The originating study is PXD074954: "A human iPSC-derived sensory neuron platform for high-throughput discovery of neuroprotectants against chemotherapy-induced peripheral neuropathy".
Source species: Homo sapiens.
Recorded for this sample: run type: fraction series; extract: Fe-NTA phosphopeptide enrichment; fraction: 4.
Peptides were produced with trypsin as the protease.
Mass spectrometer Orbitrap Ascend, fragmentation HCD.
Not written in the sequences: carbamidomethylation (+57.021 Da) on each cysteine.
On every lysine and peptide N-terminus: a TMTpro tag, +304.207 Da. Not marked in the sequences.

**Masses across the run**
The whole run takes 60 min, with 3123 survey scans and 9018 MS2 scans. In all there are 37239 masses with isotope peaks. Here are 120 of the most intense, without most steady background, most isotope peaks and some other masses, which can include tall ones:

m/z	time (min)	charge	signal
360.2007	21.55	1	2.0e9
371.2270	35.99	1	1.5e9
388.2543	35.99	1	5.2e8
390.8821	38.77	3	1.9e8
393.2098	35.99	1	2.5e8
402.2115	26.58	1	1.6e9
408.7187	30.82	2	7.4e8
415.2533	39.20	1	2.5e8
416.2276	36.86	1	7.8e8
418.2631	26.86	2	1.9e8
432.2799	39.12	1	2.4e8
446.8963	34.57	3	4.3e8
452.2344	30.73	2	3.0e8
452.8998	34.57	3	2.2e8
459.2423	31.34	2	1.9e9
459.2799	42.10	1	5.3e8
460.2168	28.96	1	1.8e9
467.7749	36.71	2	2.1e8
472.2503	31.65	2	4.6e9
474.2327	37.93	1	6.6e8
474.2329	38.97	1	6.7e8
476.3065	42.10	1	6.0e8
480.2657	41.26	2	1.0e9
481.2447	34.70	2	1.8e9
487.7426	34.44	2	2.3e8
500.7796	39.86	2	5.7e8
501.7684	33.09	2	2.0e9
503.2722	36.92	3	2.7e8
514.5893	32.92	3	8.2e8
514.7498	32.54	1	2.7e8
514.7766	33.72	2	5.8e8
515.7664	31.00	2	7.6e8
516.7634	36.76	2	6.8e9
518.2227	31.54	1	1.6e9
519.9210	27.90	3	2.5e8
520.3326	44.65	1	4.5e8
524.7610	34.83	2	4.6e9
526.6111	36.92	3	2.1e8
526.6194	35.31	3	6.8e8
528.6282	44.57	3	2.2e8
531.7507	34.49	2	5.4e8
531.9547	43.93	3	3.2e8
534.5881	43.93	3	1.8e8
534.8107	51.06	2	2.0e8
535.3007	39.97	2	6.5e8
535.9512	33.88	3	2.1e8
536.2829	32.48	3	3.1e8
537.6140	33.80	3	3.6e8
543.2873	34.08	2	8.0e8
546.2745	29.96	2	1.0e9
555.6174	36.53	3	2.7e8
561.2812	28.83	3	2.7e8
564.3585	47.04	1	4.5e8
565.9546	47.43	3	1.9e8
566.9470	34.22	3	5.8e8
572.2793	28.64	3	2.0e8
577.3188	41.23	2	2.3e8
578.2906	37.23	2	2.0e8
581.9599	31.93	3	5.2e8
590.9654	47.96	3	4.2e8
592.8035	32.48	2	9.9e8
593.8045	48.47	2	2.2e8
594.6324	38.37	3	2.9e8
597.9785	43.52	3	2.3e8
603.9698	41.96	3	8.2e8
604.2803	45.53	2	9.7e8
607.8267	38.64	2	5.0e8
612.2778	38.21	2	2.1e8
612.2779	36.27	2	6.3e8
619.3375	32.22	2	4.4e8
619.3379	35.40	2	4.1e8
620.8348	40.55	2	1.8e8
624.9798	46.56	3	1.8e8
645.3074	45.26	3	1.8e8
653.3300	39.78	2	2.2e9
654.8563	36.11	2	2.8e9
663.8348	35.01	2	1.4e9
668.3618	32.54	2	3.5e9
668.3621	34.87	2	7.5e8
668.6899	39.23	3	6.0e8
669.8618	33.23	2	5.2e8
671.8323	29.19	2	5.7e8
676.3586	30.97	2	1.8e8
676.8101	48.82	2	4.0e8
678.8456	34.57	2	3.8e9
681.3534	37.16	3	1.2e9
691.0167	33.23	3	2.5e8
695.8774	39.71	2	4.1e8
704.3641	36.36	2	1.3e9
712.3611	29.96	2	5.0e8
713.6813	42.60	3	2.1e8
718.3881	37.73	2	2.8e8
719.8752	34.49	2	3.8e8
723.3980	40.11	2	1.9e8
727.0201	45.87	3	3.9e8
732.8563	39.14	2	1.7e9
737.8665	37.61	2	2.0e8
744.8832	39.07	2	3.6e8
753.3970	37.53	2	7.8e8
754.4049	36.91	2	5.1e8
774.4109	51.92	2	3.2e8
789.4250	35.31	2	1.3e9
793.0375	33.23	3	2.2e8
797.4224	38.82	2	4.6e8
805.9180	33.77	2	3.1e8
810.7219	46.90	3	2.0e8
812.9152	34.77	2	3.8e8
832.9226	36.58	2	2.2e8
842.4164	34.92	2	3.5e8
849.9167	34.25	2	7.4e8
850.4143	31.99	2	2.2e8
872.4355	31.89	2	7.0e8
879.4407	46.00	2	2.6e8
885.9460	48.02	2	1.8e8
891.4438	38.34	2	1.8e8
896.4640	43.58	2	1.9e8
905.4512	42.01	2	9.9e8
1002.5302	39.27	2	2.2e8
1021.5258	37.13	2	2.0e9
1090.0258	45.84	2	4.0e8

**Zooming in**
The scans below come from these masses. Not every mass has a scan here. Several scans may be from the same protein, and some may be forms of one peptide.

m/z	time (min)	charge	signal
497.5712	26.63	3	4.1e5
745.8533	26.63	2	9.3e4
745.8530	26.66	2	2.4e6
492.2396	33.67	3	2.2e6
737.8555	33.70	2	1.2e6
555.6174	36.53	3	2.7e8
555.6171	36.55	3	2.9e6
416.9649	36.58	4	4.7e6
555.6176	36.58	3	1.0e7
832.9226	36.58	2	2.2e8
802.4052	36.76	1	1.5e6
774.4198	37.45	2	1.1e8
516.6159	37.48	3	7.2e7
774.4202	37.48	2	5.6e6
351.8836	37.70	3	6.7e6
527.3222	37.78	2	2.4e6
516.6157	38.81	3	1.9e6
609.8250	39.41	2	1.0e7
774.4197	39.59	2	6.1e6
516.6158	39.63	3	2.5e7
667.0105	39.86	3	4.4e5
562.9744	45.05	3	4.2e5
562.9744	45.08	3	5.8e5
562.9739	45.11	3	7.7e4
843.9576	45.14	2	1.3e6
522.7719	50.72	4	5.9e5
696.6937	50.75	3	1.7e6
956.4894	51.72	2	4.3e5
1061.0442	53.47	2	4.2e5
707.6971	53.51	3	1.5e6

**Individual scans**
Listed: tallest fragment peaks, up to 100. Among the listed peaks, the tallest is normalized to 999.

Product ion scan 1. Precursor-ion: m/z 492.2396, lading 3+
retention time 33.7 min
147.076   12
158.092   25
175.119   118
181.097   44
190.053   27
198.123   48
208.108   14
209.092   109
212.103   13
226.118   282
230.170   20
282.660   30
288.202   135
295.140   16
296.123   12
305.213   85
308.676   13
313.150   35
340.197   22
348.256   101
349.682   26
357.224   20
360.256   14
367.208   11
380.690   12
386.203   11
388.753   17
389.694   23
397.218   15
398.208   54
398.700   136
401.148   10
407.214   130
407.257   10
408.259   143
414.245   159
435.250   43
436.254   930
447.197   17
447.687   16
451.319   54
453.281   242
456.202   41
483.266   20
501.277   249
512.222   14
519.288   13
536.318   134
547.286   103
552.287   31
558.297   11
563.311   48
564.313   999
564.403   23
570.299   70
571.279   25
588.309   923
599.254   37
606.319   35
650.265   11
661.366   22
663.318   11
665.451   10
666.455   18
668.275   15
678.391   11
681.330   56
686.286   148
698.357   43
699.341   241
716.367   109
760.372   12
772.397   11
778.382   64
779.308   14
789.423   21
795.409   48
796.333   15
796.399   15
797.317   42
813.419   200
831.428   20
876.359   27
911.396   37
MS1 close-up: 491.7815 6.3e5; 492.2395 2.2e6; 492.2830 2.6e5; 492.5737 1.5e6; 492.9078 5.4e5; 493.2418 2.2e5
Ions assigned: y1-NH3 158.09, y1 175.12, int QP-CO 198.12, int QP 226.12, y2 288.20, int PQS-H2O 295.14, tag ion 305.21, int PQS 313.15, y3-H3PO4 357.22, y8-H3PO4^2+ 407.21, a1 408.26, y4-H3PO4 414.25, b1 436.25, y8-H2O^2+ 447.20, y8-NH3^2+ 447.69, y8^2+ 456.20, y5-H3PO4 501.28, y4 512.22, a2 536.32, b2-NH3 547.29, b2 564.31, y6-H3PO4 588.31, y5 599.25, b3 661.37, y6-H2O 668.28, y6 686.29, y7-H3PO4 716.37, b4-NH3 772.40, b4 789.42, y7-H2O 796.33, y7-NH3 797.32, y8-H3PO4 813.42, y8 911.40
Best hit: MQPQSSGS[+79.9663]LR
Confidence in the match: high, 99%

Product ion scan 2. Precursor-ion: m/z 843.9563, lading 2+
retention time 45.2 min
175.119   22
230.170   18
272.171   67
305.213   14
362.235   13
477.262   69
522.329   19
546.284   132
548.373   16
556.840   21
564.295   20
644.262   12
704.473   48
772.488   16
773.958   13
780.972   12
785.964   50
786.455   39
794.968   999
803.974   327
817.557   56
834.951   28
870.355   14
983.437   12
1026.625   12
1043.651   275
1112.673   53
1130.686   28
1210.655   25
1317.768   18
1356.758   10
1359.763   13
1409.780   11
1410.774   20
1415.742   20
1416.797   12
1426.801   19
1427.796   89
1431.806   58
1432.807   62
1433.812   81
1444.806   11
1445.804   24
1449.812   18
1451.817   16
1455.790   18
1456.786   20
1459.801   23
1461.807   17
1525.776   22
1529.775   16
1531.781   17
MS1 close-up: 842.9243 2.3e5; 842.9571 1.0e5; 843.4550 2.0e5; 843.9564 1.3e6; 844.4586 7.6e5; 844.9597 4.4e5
Ions assigned: y1 175.12, y2 272.17, tag ion 305.21, b1 362.24, b2 477.26, y6^2+ 522.33, b3-H3PO4 546.28, y7-H3PO4^2+ 556.84, b3 644.26, y3 704.47, int PELK 772.49, precursor-H3PO4^2+ 794.97, y4 817.56, precursor-H2O^2+ 834.95, b5 870.36, b6 983.44, y6-NH3 1026.63, y6 1043.65, y7-H3PO4 1112.67, y7 1210.66, b7-H3PO4 1317.77, b7 1415.74
Best hit: GDS[+79.9663]PELKPR
Confidence in the match: high, 99%

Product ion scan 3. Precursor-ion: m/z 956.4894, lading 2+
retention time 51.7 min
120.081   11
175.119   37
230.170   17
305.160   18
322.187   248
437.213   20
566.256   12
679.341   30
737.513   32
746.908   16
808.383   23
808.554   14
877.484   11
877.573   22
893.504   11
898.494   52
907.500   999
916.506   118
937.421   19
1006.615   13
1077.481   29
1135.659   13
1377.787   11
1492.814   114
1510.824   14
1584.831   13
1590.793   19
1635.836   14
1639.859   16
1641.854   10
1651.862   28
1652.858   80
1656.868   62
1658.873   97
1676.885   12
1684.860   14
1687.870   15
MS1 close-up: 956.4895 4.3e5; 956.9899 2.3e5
Ions assigned: Imm-F 120.08, y1 175.12, y2-NH3 305.16, y2 322.19, y3 437.21, y4 566.26, y5 679.34, b1 737.51, b8-H3PO4^2+ 746.91, y6 808.38, b2 808.55, b3-H3PO4 877.57, precursor-H3PO4^2+ 907.50, y7 937.42, b4-H3PO4 1006.62, y9-H3PO4 1077.48, b5-H3PO4 1135.66, b7-H3PO4 1377.79, b8-H3PO4 1492.81, b8 1590.79
Best hit: KAS[+79.9663]EEIEDFR
Confidence in the match: high, 99%

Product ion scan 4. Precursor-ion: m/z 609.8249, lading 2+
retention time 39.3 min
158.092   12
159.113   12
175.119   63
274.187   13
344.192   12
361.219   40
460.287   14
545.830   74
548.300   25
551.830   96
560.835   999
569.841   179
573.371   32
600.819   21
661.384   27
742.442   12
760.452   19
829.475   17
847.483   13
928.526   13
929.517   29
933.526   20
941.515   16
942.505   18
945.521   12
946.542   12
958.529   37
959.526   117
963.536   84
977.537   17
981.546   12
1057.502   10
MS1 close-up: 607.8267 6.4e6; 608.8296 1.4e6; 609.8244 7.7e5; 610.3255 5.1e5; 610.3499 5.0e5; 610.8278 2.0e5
Ions assigned: y1-NH3 158.09, y1 175.12, y2 274.19, y3-NH3 344.19, y3 361.22, y4 460.29, b3-H3PO4 548.30, precursor-H3PO4^2+ 560.84, y5 573.37, precursor-H2O^2+ 600.82, b4-H3PO4 661.38, b5-H3PO4 760.45, b6-H3PO4 847.48
Best hit: S[+79.9663]SSLVSVR
Confidence in the match: low, 45%
Other candidates: SSS[+79.9663]LVSVR, very low, 25%; SS[+79.9663]SLVSVR, very low, 25%
The fragments leave the site open.

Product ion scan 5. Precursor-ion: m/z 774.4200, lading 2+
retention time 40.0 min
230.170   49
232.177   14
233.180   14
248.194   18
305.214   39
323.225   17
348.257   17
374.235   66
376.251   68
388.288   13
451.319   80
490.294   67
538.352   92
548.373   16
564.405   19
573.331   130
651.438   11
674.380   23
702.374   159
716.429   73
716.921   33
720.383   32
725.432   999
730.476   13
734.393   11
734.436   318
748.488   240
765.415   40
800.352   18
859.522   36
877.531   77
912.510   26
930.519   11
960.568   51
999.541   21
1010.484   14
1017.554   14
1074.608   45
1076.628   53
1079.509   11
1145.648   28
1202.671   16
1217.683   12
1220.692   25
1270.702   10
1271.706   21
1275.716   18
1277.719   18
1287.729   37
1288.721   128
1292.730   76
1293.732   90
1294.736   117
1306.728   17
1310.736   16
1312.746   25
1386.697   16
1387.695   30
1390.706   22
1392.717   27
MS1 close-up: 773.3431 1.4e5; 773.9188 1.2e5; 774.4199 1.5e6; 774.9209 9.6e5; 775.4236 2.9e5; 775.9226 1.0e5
Ions assigned: tag ion 305.21, a1 348.26, b1 376.25, y1 451.32, b2 490.29, y2 538.35, b3-H3PO4 573.33, y3 651.44, b4-H3PO4 702.37, precursor-H3PO4^2+ 725.43, y4-H2O 730.48, y4 748.49, precursor-H2O^2+ 765.42, b4 800.35, y5-H2O 859.52, y5 877.53, b6-H3PO4 912.51, y6-H3PO4 960.57, b7-H3PO4 999.54, b6 1010.48, y7-H3PO4 1074.61, b7-H2O 1079.51
Best hit: ANT[+79.9663]EPISK
Confidence in the match: high, 99%

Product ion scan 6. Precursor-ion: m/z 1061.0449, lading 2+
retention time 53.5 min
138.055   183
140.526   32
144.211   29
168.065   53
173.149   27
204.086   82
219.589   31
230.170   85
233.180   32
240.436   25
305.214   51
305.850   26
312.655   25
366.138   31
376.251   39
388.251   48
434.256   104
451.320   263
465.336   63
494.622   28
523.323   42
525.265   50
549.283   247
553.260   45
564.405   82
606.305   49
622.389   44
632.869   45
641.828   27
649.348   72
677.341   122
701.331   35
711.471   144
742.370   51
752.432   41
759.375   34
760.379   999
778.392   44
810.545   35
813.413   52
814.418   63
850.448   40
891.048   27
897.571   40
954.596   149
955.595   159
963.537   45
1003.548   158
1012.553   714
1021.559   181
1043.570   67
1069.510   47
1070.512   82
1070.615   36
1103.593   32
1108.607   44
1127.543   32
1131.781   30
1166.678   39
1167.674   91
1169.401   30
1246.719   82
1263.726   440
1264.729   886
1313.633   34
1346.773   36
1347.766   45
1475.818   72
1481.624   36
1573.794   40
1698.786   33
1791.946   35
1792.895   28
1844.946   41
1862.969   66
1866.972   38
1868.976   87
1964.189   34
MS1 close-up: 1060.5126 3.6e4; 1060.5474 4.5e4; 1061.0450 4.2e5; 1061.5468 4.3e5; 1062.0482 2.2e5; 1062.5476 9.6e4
Ions assigned: tag ion 305.21, b1 434.26, y1 451.32, b2 549.28, int PPDGSV 553.26, y2 564.41, b3 606.31, a4 649.35, b4 677.34, y3 711.47, b5-H3PO4 760.38, y12-NH3^2+ 778.39, y4 810.55, y5 897.57, y6 954.60, y6 isotope 955.60, b8-H3PO4 1069.51, y8 1166.68, y9 1263.73, y10-H3PO4 1346.77, y10-H3PO4 isotope 1347.77
Best hit: EDGAT[+79.9663]PPDGSVFIK
Confidence in the match: high, 99%

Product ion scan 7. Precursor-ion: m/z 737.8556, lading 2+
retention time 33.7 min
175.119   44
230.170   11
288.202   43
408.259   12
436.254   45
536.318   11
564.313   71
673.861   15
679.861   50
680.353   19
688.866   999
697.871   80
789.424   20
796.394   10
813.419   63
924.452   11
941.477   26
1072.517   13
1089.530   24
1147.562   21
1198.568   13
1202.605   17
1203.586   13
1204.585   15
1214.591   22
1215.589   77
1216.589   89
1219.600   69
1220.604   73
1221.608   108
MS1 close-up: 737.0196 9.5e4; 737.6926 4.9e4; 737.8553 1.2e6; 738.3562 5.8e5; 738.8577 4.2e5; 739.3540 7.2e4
Ions assigned: y1 175.12, y2 288.20, a1 408.26, b1 436.25, a2 536.32, b2 564.31, precursor-H3PO4^2+ 688.87, b4 789.42, y8-H3PO4 813.42, y9-H3PO4 941.48, b8-H3PO4 1089.53, b9-H3PO4 1202.61
Best hit: MQPQSSGS[+79.9663]LR
Confidence in the match: low, 40%
Other candidates: MQPQSS[+79.9663]GSLR, very low, 30%; MQPQS[+79.9663]SGSLR, very low, 25%
The fragments leave the site open.

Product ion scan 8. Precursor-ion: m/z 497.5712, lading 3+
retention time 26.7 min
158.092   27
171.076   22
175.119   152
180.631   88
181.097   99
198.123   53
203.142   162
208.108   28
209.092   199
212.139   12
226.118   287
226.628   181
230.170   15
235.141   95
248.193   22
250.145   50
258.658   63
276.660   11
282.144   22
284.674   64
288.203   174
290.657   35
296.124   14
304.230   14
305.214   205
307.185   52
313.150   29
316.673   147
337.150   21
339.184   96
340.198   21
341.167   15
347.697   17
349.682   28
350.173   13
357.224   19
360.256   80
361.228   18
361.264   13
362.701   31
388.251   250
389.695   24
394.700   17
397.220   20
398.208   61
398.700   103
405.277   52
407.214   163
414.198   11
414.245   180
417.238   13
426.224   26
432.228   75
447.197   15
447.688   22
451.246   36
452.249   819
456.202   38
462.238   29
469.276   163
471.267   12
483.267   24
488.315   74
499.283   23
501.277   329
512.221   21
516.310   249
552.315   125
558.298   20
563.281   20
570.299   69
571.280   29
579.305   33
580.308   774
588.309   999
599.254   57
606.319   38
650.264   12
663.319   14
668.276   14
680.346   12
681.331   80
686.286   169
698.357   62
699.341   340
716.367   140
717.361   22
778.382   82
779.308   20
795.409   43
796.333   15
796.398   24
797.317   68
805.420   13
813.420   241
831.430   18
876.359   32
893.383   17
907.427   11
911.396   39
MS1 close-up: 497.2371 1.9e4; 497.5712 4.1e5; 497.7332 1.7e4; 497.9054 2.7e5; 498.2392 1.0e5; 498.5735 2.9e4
Relative to scan 1, this peptide measures about 15.99 Da heavier. Recurring here: scan 1's y1, y2, y4, y5, y6, y8 and y8^2+. Moved by the same mass: that scan's b1 to 452.25, b2 to 580.31, b4 to 805.42.
Ions assigned: y1-NH3 158.09, y1 175.12, int QP-CO 198.12, int QP 226.12, y2 288.20, tag ion 305.21, int PQS 313.15, y3-H3PO4 357.22, y8-H3PO4^2+ 407.21, y4-H3PO4 414.25, y8-H2O^2+ 447.20, y8-NH3^2+ 447.69, b1 452.25, y8^2+ 456.20, y5-H3PO4 501.28, y4 512.22, b2-CH4SO 516.31, a2 552.32, b2-NH3 563.28, b2 580.31, y6-H3PO4 588.31, y5 599.25, y6-H2O 668.28, y6 686.29, y7-H3PO4 716.37, y7-H2O 796.33, y7-NH3 797.32, b4 805.42, y8-H3PO4 813.42, y8-H2O 893.38, y8 911.40
Best hit: M[+15.9949]QPQSSGS[+79.9663]LR
Confidence in the match: high, 99%

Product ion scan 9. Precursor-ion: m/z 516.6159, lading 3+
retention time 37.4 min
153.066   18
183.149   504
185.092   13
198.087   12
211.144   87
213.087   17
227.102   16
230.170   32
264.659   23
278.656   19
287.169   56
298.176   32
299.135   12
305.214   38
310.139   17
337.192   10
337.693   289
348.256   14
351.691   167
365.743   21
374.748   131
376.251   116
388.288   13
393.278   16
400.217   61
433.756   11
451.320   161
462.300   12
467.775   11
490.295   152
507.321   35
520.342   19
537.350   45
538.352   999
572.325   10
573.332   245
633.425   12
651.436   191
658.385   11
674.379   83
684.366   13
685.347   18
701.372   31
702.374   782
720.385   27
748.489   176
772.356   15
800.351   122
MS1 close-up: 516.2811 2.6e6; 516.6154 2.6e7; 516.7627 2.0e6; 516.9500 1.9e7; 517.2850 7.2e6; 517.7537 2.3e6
Same neutral mass as scan 5, in a different charge state, but 3 min earlier. Recurring here: that scan's b1, b2, b4, y1, y2, y3 and y4.
Ions assigned: int PI-CO 183.15, int PI 211.14, int EP 227.10, int PIS 298.18, tag ion 305.21, a1 348.26, y4-H2O^2+ 365.74, y4^2+ 374.75, b1 376.25, y1 451.32, a2 462.30, b2 490.30, y2-H2O 520.34, y2 538.35, b3-H3PO4 573.33, y3-H2O 633.43, y3 651.44, b4-H3PO4 702.37, y4 748.49, a4 772.36, b4 800.35
Best hit: ANT[+79.9663]EPISK
Confidence in the match: high, 99%

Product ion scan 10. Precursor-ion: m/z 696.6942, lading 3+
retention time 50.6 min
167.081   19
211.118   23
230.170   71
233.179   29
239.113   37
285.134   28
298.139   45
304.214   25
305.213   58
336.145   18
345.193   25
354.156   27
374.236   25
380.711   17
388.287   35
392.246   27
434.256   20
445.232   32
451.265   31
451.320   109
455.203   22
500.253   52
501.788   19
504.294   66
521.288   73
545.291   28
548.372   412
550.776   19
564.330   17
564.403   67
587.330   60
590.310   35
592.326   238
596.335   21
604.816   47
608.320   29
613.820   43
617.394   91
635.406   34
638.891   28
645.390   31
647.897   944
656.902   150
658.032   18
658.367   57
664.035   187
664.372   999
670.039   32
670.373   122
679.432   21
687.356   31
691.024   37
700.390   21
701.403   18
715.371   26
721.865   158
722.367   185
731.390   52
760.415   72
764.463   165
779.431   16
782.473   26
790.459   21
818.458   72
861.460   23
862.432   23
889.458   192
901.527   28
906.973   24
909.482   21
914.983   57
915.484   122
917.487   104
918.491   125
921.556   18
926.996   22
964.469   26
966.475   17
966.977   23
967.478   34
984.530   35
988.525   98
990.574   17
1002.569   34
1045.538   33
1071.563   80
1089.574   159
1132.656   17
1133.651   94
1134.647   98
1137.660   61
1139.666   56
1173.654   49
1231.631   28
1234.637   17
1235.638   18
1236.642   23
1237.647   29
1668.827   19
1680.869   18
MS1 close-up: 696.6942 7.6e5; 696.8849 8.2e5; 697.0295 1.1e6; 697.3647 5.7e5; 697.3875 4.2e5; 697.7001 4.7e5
Ions assigned: int EAP 298.14, tag ion 305.21, b1 392.25, y5-H3PO4^2+ 451.27, y1 451.32, y5^2+ 500.25, y6-H3PO4^2+ 501.79, b2 521.29, y2 548.37, y6^2+ 550.78, a3 564.33, b3 592.33, b9-H2O^2+ 604.82, b9^2+ 613.82, y3-H3PO4 617.39, precursor-H3PO4^3+ 664.04, b10^2+ 687.36, precursor-NH3^3+ 691.02, y3 715.37, b11-H3PO4^2+ 721.87, b11-H3PO4^2+ isotope 722.37, b5 760.42, y4-H3PO4 764.46, a6 861.46, y4 862.43, b6 889.46, y5-H3PO4 901.53, b7 988.53, y6-H3PO4 1002.57, b8-H2O 1071.56, b8 1089.57
Best hit: SEAPAEVTHFS[+79.9663]PK
Confidence in the match: high, 99%

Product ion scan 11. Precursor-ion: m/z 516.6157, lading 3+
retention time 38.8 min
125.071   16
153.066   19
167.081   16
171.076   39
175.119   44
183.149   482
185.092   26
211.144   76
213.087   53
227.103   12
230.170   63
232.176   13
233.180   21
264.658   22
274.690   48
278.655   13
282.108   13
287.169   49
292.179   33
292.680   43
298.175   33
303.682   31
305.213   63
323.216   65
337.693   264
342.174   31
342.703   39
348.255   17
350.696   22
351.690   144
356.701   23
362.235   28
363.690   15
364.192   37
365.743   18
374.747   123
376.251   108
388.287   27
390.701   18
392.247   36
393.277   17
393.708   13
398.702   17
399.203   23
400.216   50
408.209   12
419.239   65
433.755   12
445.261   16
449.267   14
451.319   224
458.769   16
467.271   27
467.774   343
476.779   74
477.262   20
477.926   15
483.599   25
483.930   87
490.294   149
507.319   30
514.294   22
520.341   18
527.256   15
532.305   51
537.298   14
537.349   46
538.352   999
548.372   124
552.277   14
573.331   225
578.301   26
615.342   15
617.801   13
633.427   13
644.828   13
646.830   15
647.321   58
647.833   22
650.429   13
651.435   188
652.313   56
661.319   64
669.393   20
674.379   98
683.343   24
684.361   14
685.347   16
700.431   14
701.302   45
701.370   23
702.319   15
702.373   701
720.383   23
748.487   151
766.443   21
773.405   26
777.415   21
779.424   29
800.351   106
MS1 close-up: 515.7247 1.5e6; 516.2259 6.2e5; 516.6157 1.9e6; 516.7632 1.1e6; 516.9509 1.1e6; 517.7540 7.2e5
The same neutral mass as scan 5, at another charge. Shared peaks include scan 5's b1, b2, b4, y1, y2, y3 and y4.
Ions assigned: int PI-CO 183.15, int PI 211.14, int EP 227.10, int PIS 298.18, tag ion 305.21, a1 348.26, y4-H2O^2+ 365.74, y4^2+ 374.75, b1 376.25, y1 451.32, b2 490.29, y2-H2O 520.34, y2 538.35, b3-H3PO4 573.33, y3-H2O 633.43, y3 651.44, b4-H3PO4 702.37, y4 748.49, b4 800.35
Best hit: ANT[+79.9663]EPISK
Confidence in the match: high, 99%

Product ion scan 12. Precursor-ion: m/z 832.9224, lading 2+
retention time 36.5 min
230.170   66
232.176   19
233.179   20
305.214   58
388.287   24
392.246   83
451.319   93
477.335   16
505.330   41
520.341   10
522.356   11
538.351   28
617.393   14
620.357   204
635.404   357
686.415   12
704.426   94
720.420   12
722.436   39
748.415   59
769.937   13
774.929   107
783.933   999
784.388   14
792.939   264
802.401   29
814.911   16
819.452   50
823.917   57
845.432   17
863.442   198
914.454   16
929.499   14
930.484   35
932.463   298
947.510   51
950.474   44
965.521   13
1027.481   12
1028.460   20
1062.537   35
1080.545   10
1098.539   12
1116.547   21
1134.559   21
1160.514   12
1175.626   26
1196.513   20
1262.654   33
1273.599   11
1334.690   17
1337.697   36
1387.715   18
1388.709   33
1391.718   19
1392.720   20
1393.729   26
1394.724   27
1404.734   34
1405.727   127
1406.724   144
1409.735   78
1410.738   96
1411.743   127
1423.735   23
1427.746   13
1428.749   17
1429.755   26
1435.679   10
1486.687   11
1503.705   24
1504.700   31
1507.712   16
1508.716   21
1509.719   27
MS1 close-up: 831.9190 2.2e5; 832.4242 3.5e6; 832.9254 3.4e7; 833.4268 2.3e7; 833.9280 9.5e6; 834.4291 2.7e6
Ions assigned: tag ion 305.21, b1 392.25, y1 451.32, a2 477.34, b2 505.33, y2-H2O 520.34, y2 538.35, y3-H2O 617.39, b3 620.36, y3 635.40, y4-H3PO4 704.43, a4 720.42, b4 748.42, precursor-H3PO4^2+ 783.93, y4-H2O 784.39, y4 802.40, y5-H3PO4 819.45, precursor-H2O^2+ 823.92, b5-H2O 845.43, b5 863.44, b6-H3PO4 932.46, y6-H3PO4 947.51, y6-H2O 1027.48, y6-NH3 1028.46, y7-H3PO4 1062.54, b8-H3PO4 1116.55, y7 1160.51, y8-H3PO4 1175.63, b8-H2O 1196.51, y8 1273.60
Best hit: SLDQDS[+79.9663]PSK
Confidence in the match: high, 99%

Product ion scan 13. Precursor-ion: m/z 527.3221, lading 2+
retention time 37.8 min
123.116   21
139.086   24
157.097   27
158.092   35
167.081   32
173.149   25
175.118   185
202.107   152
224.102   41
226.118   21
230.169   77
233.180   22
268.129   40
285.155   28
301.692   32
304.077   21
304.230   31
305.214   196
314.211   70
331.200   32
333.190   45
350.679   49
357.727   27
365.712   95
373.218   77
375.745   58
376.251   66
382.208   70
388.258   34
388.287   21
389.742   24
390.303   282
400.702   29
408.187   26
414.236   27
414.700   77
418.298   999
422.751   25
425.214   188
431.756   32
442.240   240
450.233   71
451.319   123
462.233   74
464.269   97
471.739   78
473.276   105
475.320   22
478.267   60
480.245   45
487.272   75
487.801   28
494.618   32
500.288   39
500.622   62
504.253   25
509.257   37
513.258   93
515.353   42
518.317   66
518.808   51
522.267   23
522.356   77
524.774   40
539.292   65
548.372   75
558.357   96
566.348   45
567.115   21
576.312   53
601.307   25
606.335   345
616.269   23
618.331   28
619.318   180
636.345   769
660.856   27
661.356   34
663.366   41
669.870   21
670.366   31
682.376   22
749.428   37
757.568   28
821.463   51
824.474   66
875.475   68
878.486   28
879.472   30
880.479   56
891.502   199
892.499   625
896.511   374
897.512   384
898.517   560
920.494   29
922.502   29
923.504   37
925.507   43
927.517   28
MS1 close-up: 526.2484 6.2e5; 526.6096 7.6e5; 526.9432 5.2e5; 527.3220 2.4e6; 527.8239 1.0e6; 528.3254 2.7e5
Ions assigned: y1-NH3 158.09, y1 175.12, int S[-18.0106]PT 268.13, tag ion 305.21, y3 373.22, a1 390.30, b1 418.30, y4-NH3 425.21, y4 442.24, int PPS[-18.0106]PT 462.23, b2 515.35, precursor-H2O^2+ 518.32, precursor-NH3^2+ 518.81, y5-NH3 522.27, y5 539.29, y6-H2O 618.33, y6-NH3 619.32, y6 636.35
Best hit: LPPS[-18.0106]PTR
Confidence in the match: fairly high, 90%

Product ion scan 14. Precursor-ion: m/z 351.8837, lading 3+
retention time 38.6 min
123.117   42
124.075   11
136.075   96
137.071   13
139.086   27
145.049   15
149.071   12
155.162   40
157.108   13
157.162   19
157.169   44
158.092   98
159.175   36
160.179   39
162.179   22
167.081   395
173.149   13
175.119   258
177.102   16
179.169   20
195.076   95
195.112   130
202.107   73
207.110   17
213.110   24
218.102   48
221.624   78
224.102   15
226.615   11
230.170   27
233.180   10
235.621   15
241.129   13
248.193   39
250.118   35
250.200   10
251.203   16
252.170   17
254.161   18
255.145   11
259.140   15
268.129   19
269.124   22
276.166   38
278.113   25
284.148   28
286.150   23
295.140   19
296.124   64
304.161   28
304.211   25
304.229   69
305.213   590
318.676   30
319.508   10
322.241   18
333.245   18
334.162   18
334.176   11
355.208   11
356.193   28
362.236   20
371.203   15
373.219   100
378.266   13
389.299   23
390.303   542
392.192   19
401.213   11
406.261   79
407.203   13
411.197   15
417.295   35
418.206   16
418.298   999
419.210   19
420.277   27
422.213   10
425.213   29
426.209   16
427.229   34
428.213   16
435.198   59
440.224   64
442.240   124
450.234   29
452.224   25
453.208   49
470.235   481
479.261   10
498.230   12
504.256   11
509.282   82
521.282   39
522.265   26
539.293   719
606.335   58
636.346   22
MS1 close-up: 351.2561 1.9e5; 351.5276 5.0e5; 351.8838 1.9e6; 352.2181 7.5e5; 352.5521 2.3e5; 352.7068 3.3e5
The same neutral mass as scan 13, in a different charge state. The peaks in common include that scan's b1, y1, y3, y4, y5 and y6.
Ions assigned: int PS[-18.0106]-CO 139.09, int PS[-18.0106]-H2O 149.07, y1-H2O 157.11, y1-NH3 158.09, int PS[-18.0106] 167.08, y1 175.12, int PP 195.11, y4-NH3^2+ 213.11, y4^2+ 221.62, int S[-18.0106]PT-H2O 250.12, y2-NH3 259.14, int S[-18.0106]PT 268.13, y2 276.17, tag ion 305.21, y6^2+ 318.68, y3-H2O 355.21, y3-NH3 356.19, y3 373.22, a1 390.30, b1 418.30, y4-NH3 425.21, y4 442.24, y5-H2O 521.28, y5-NH3 522.27, y5 539.29, y6 636.35
Best hit: LPPS[-18.0106]PTR
Confidence in the match: fairly high, 90%

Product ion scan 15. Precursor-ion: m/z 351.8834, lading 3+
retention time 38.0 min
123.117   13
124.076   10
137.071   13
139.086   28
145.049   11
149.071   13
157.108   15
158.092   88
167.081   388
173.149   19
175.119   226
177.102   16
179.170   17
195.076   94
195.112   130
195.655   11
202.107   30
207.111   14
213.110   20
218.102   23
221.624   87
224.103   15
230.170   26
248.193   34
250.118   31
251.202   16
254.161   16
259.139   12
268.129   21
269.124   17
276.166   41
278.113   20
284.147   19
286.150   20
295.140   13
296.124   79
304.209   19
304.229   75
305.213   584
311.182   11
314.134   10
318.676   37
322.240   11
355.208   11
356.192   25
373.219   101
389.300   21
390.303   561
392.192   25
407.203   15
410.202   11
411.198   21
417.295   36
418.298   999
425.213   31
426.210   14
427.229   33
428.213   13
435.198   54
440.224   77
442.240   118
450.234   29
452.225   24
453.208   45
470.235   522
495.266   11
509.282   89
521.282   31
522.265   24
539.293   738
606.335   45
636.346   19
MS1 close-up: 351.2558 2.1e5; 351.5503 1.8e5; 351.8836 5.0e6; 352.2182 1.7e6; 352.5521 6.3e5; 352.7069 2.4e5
The same precursor as scan 14. Shared peaks include scan 14's y1, y2, y3, y4, y4^2+, y5, y6 and y6^2+.
Ions assigned: int PS[-18.0106]-CO 139.09, int PS[-18.0106]-H2O 149.07, y1-H2O 157.11, y1-NH3 158.09, int PS[-18.0106] 167.08, y1 175.12, int PP 195.11, y4-NH3^2+ 213.11, y4^2+ 221.62, int S[-18.0106]PT-H2O 250.12, y2-NH3 259.14, int S[-18.0106]PT 268.13, y2 276.17, tag ion 305.21, y6^2+ 318.68, y3-H2O 355.21, y3-NH3 356.19, y3 373.22, a1 390.30, b1 418.30, y4-NH3 425.21, y4 442.24, y5-H2O 521.28, y5-NH3 522.27, y5 539.29, y6 636.35
Best hit: LPPS[-18.0106]PTR
Confidence in the match: fairly high, 90%

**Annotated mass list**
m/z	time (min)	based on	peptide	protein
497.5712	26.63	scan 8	M[+15.9949]QPQSSGS[+79.9663]LR	BLTP1
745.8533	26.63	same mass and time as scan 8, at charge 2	M[+15.9949]QPQSSGS[+79.9663]LR	BLTP1
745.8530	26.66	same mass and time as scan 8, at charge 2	M[+15.9949]QPQSSGS[+79.9663]LR	BLTP1
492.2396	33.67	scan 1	MQPQSSGS[+79.9663]LR	BLTP1
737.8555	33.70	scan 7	MQPQSSGS[+79.9663]LR (site uncertain)	BLTP1
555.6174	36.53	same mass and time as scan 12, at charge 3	SLDQDS[+79.9663]PSK	BLTP1
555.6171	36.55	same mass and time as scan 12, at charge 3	SLDQDS[+79.9663]PSK	BLTP1
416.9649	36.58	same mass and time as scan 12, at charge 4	SLDQDS[+79.9663]PSK	BLTP1
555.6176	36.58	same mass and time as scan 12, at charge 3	SLDQDS[+79.9663]PSK	BLTP1
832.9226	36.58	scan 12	SLDQDS[+79.9663]PSK	BLTP1
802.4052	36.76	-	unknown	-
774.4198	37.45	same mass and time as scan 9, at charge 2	ANT[+79.9663]EPISK	PEAK1
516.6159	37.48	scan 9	ANT[+79.9663]EPISK	PEAK1
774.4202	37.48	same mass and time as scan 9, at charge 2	ANT[+79.9663]EPISK	PEAK1
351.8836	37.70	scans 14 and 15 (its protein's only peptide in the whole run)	LPPS[-18.0106]PTR	MVB12B (rests on one peptide)
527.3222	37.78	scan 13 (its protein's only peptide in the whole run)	LPPS[-18.0106]PTR	MVB12B (rests on one peptide)
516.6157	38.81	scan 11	ANT[+79.9663]EPISK	PEAK1
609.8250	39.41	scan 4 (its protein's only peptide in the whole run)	S[+79.9663]SSLVSVR (site uncertain)	MTCL2 (rests on one peptide)
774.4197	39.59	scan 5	ANT[+79.9663]EPISK	PEAK1
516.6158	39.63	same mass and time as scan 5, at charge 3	ANT[+79.9663]EPISK	PEAK1
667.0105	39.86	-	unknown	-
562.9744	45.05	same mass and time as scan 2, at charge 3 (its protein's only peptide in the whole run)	GDS[+79.9663]PELKPR	DAB2IP (rests on one peptide)
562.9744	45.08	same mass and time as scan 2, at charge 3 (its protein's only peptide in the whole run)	GDS[+79.9663]PELKPR	DAB2IP (rests on one peptide)
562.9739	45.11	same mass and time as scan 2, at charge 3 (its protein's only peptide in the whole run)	GDS[+79.9663]PELKPR	DAB2IP (rests on one peptide)
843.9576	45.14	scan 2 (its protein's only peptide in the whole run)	GDS[+79.9663]PELKPR	DAB2IP (rests on one peptide)
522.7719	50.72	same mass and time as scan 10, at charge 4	SEAPAEVTHFS[+79.9663]PK	TTC33
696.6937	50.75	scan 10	SEAPAEVTHFS[+79.9663]PK	TTC33
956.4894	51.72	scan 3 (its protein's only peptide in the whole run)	KAS[+79.9663]EEIEDFR	IFT43 (rests on one peptide)
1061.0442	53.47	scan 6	EDGAT[+79.9663]PPDGSVFIK	TTC33
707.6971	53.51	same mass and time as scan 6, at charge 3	EDGAT[+79.9663]PPDGSVFIK	TTC33

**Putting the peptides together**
- Scans 1, 7, 8 and 12: 2 peptides of Bridge-like lipid transfer protein family member 1 (BLTP1, Q2LD37). These scans cover residues 1798-1807 and 3830-3838 of its 5005 residues.
- Scans 6 and 10: 2 peptides of Tetratricopeptide repeat protein 33 (TTC33, Q6PID6). These scans cover residues 187-199 and 247-260 of its 262 residues.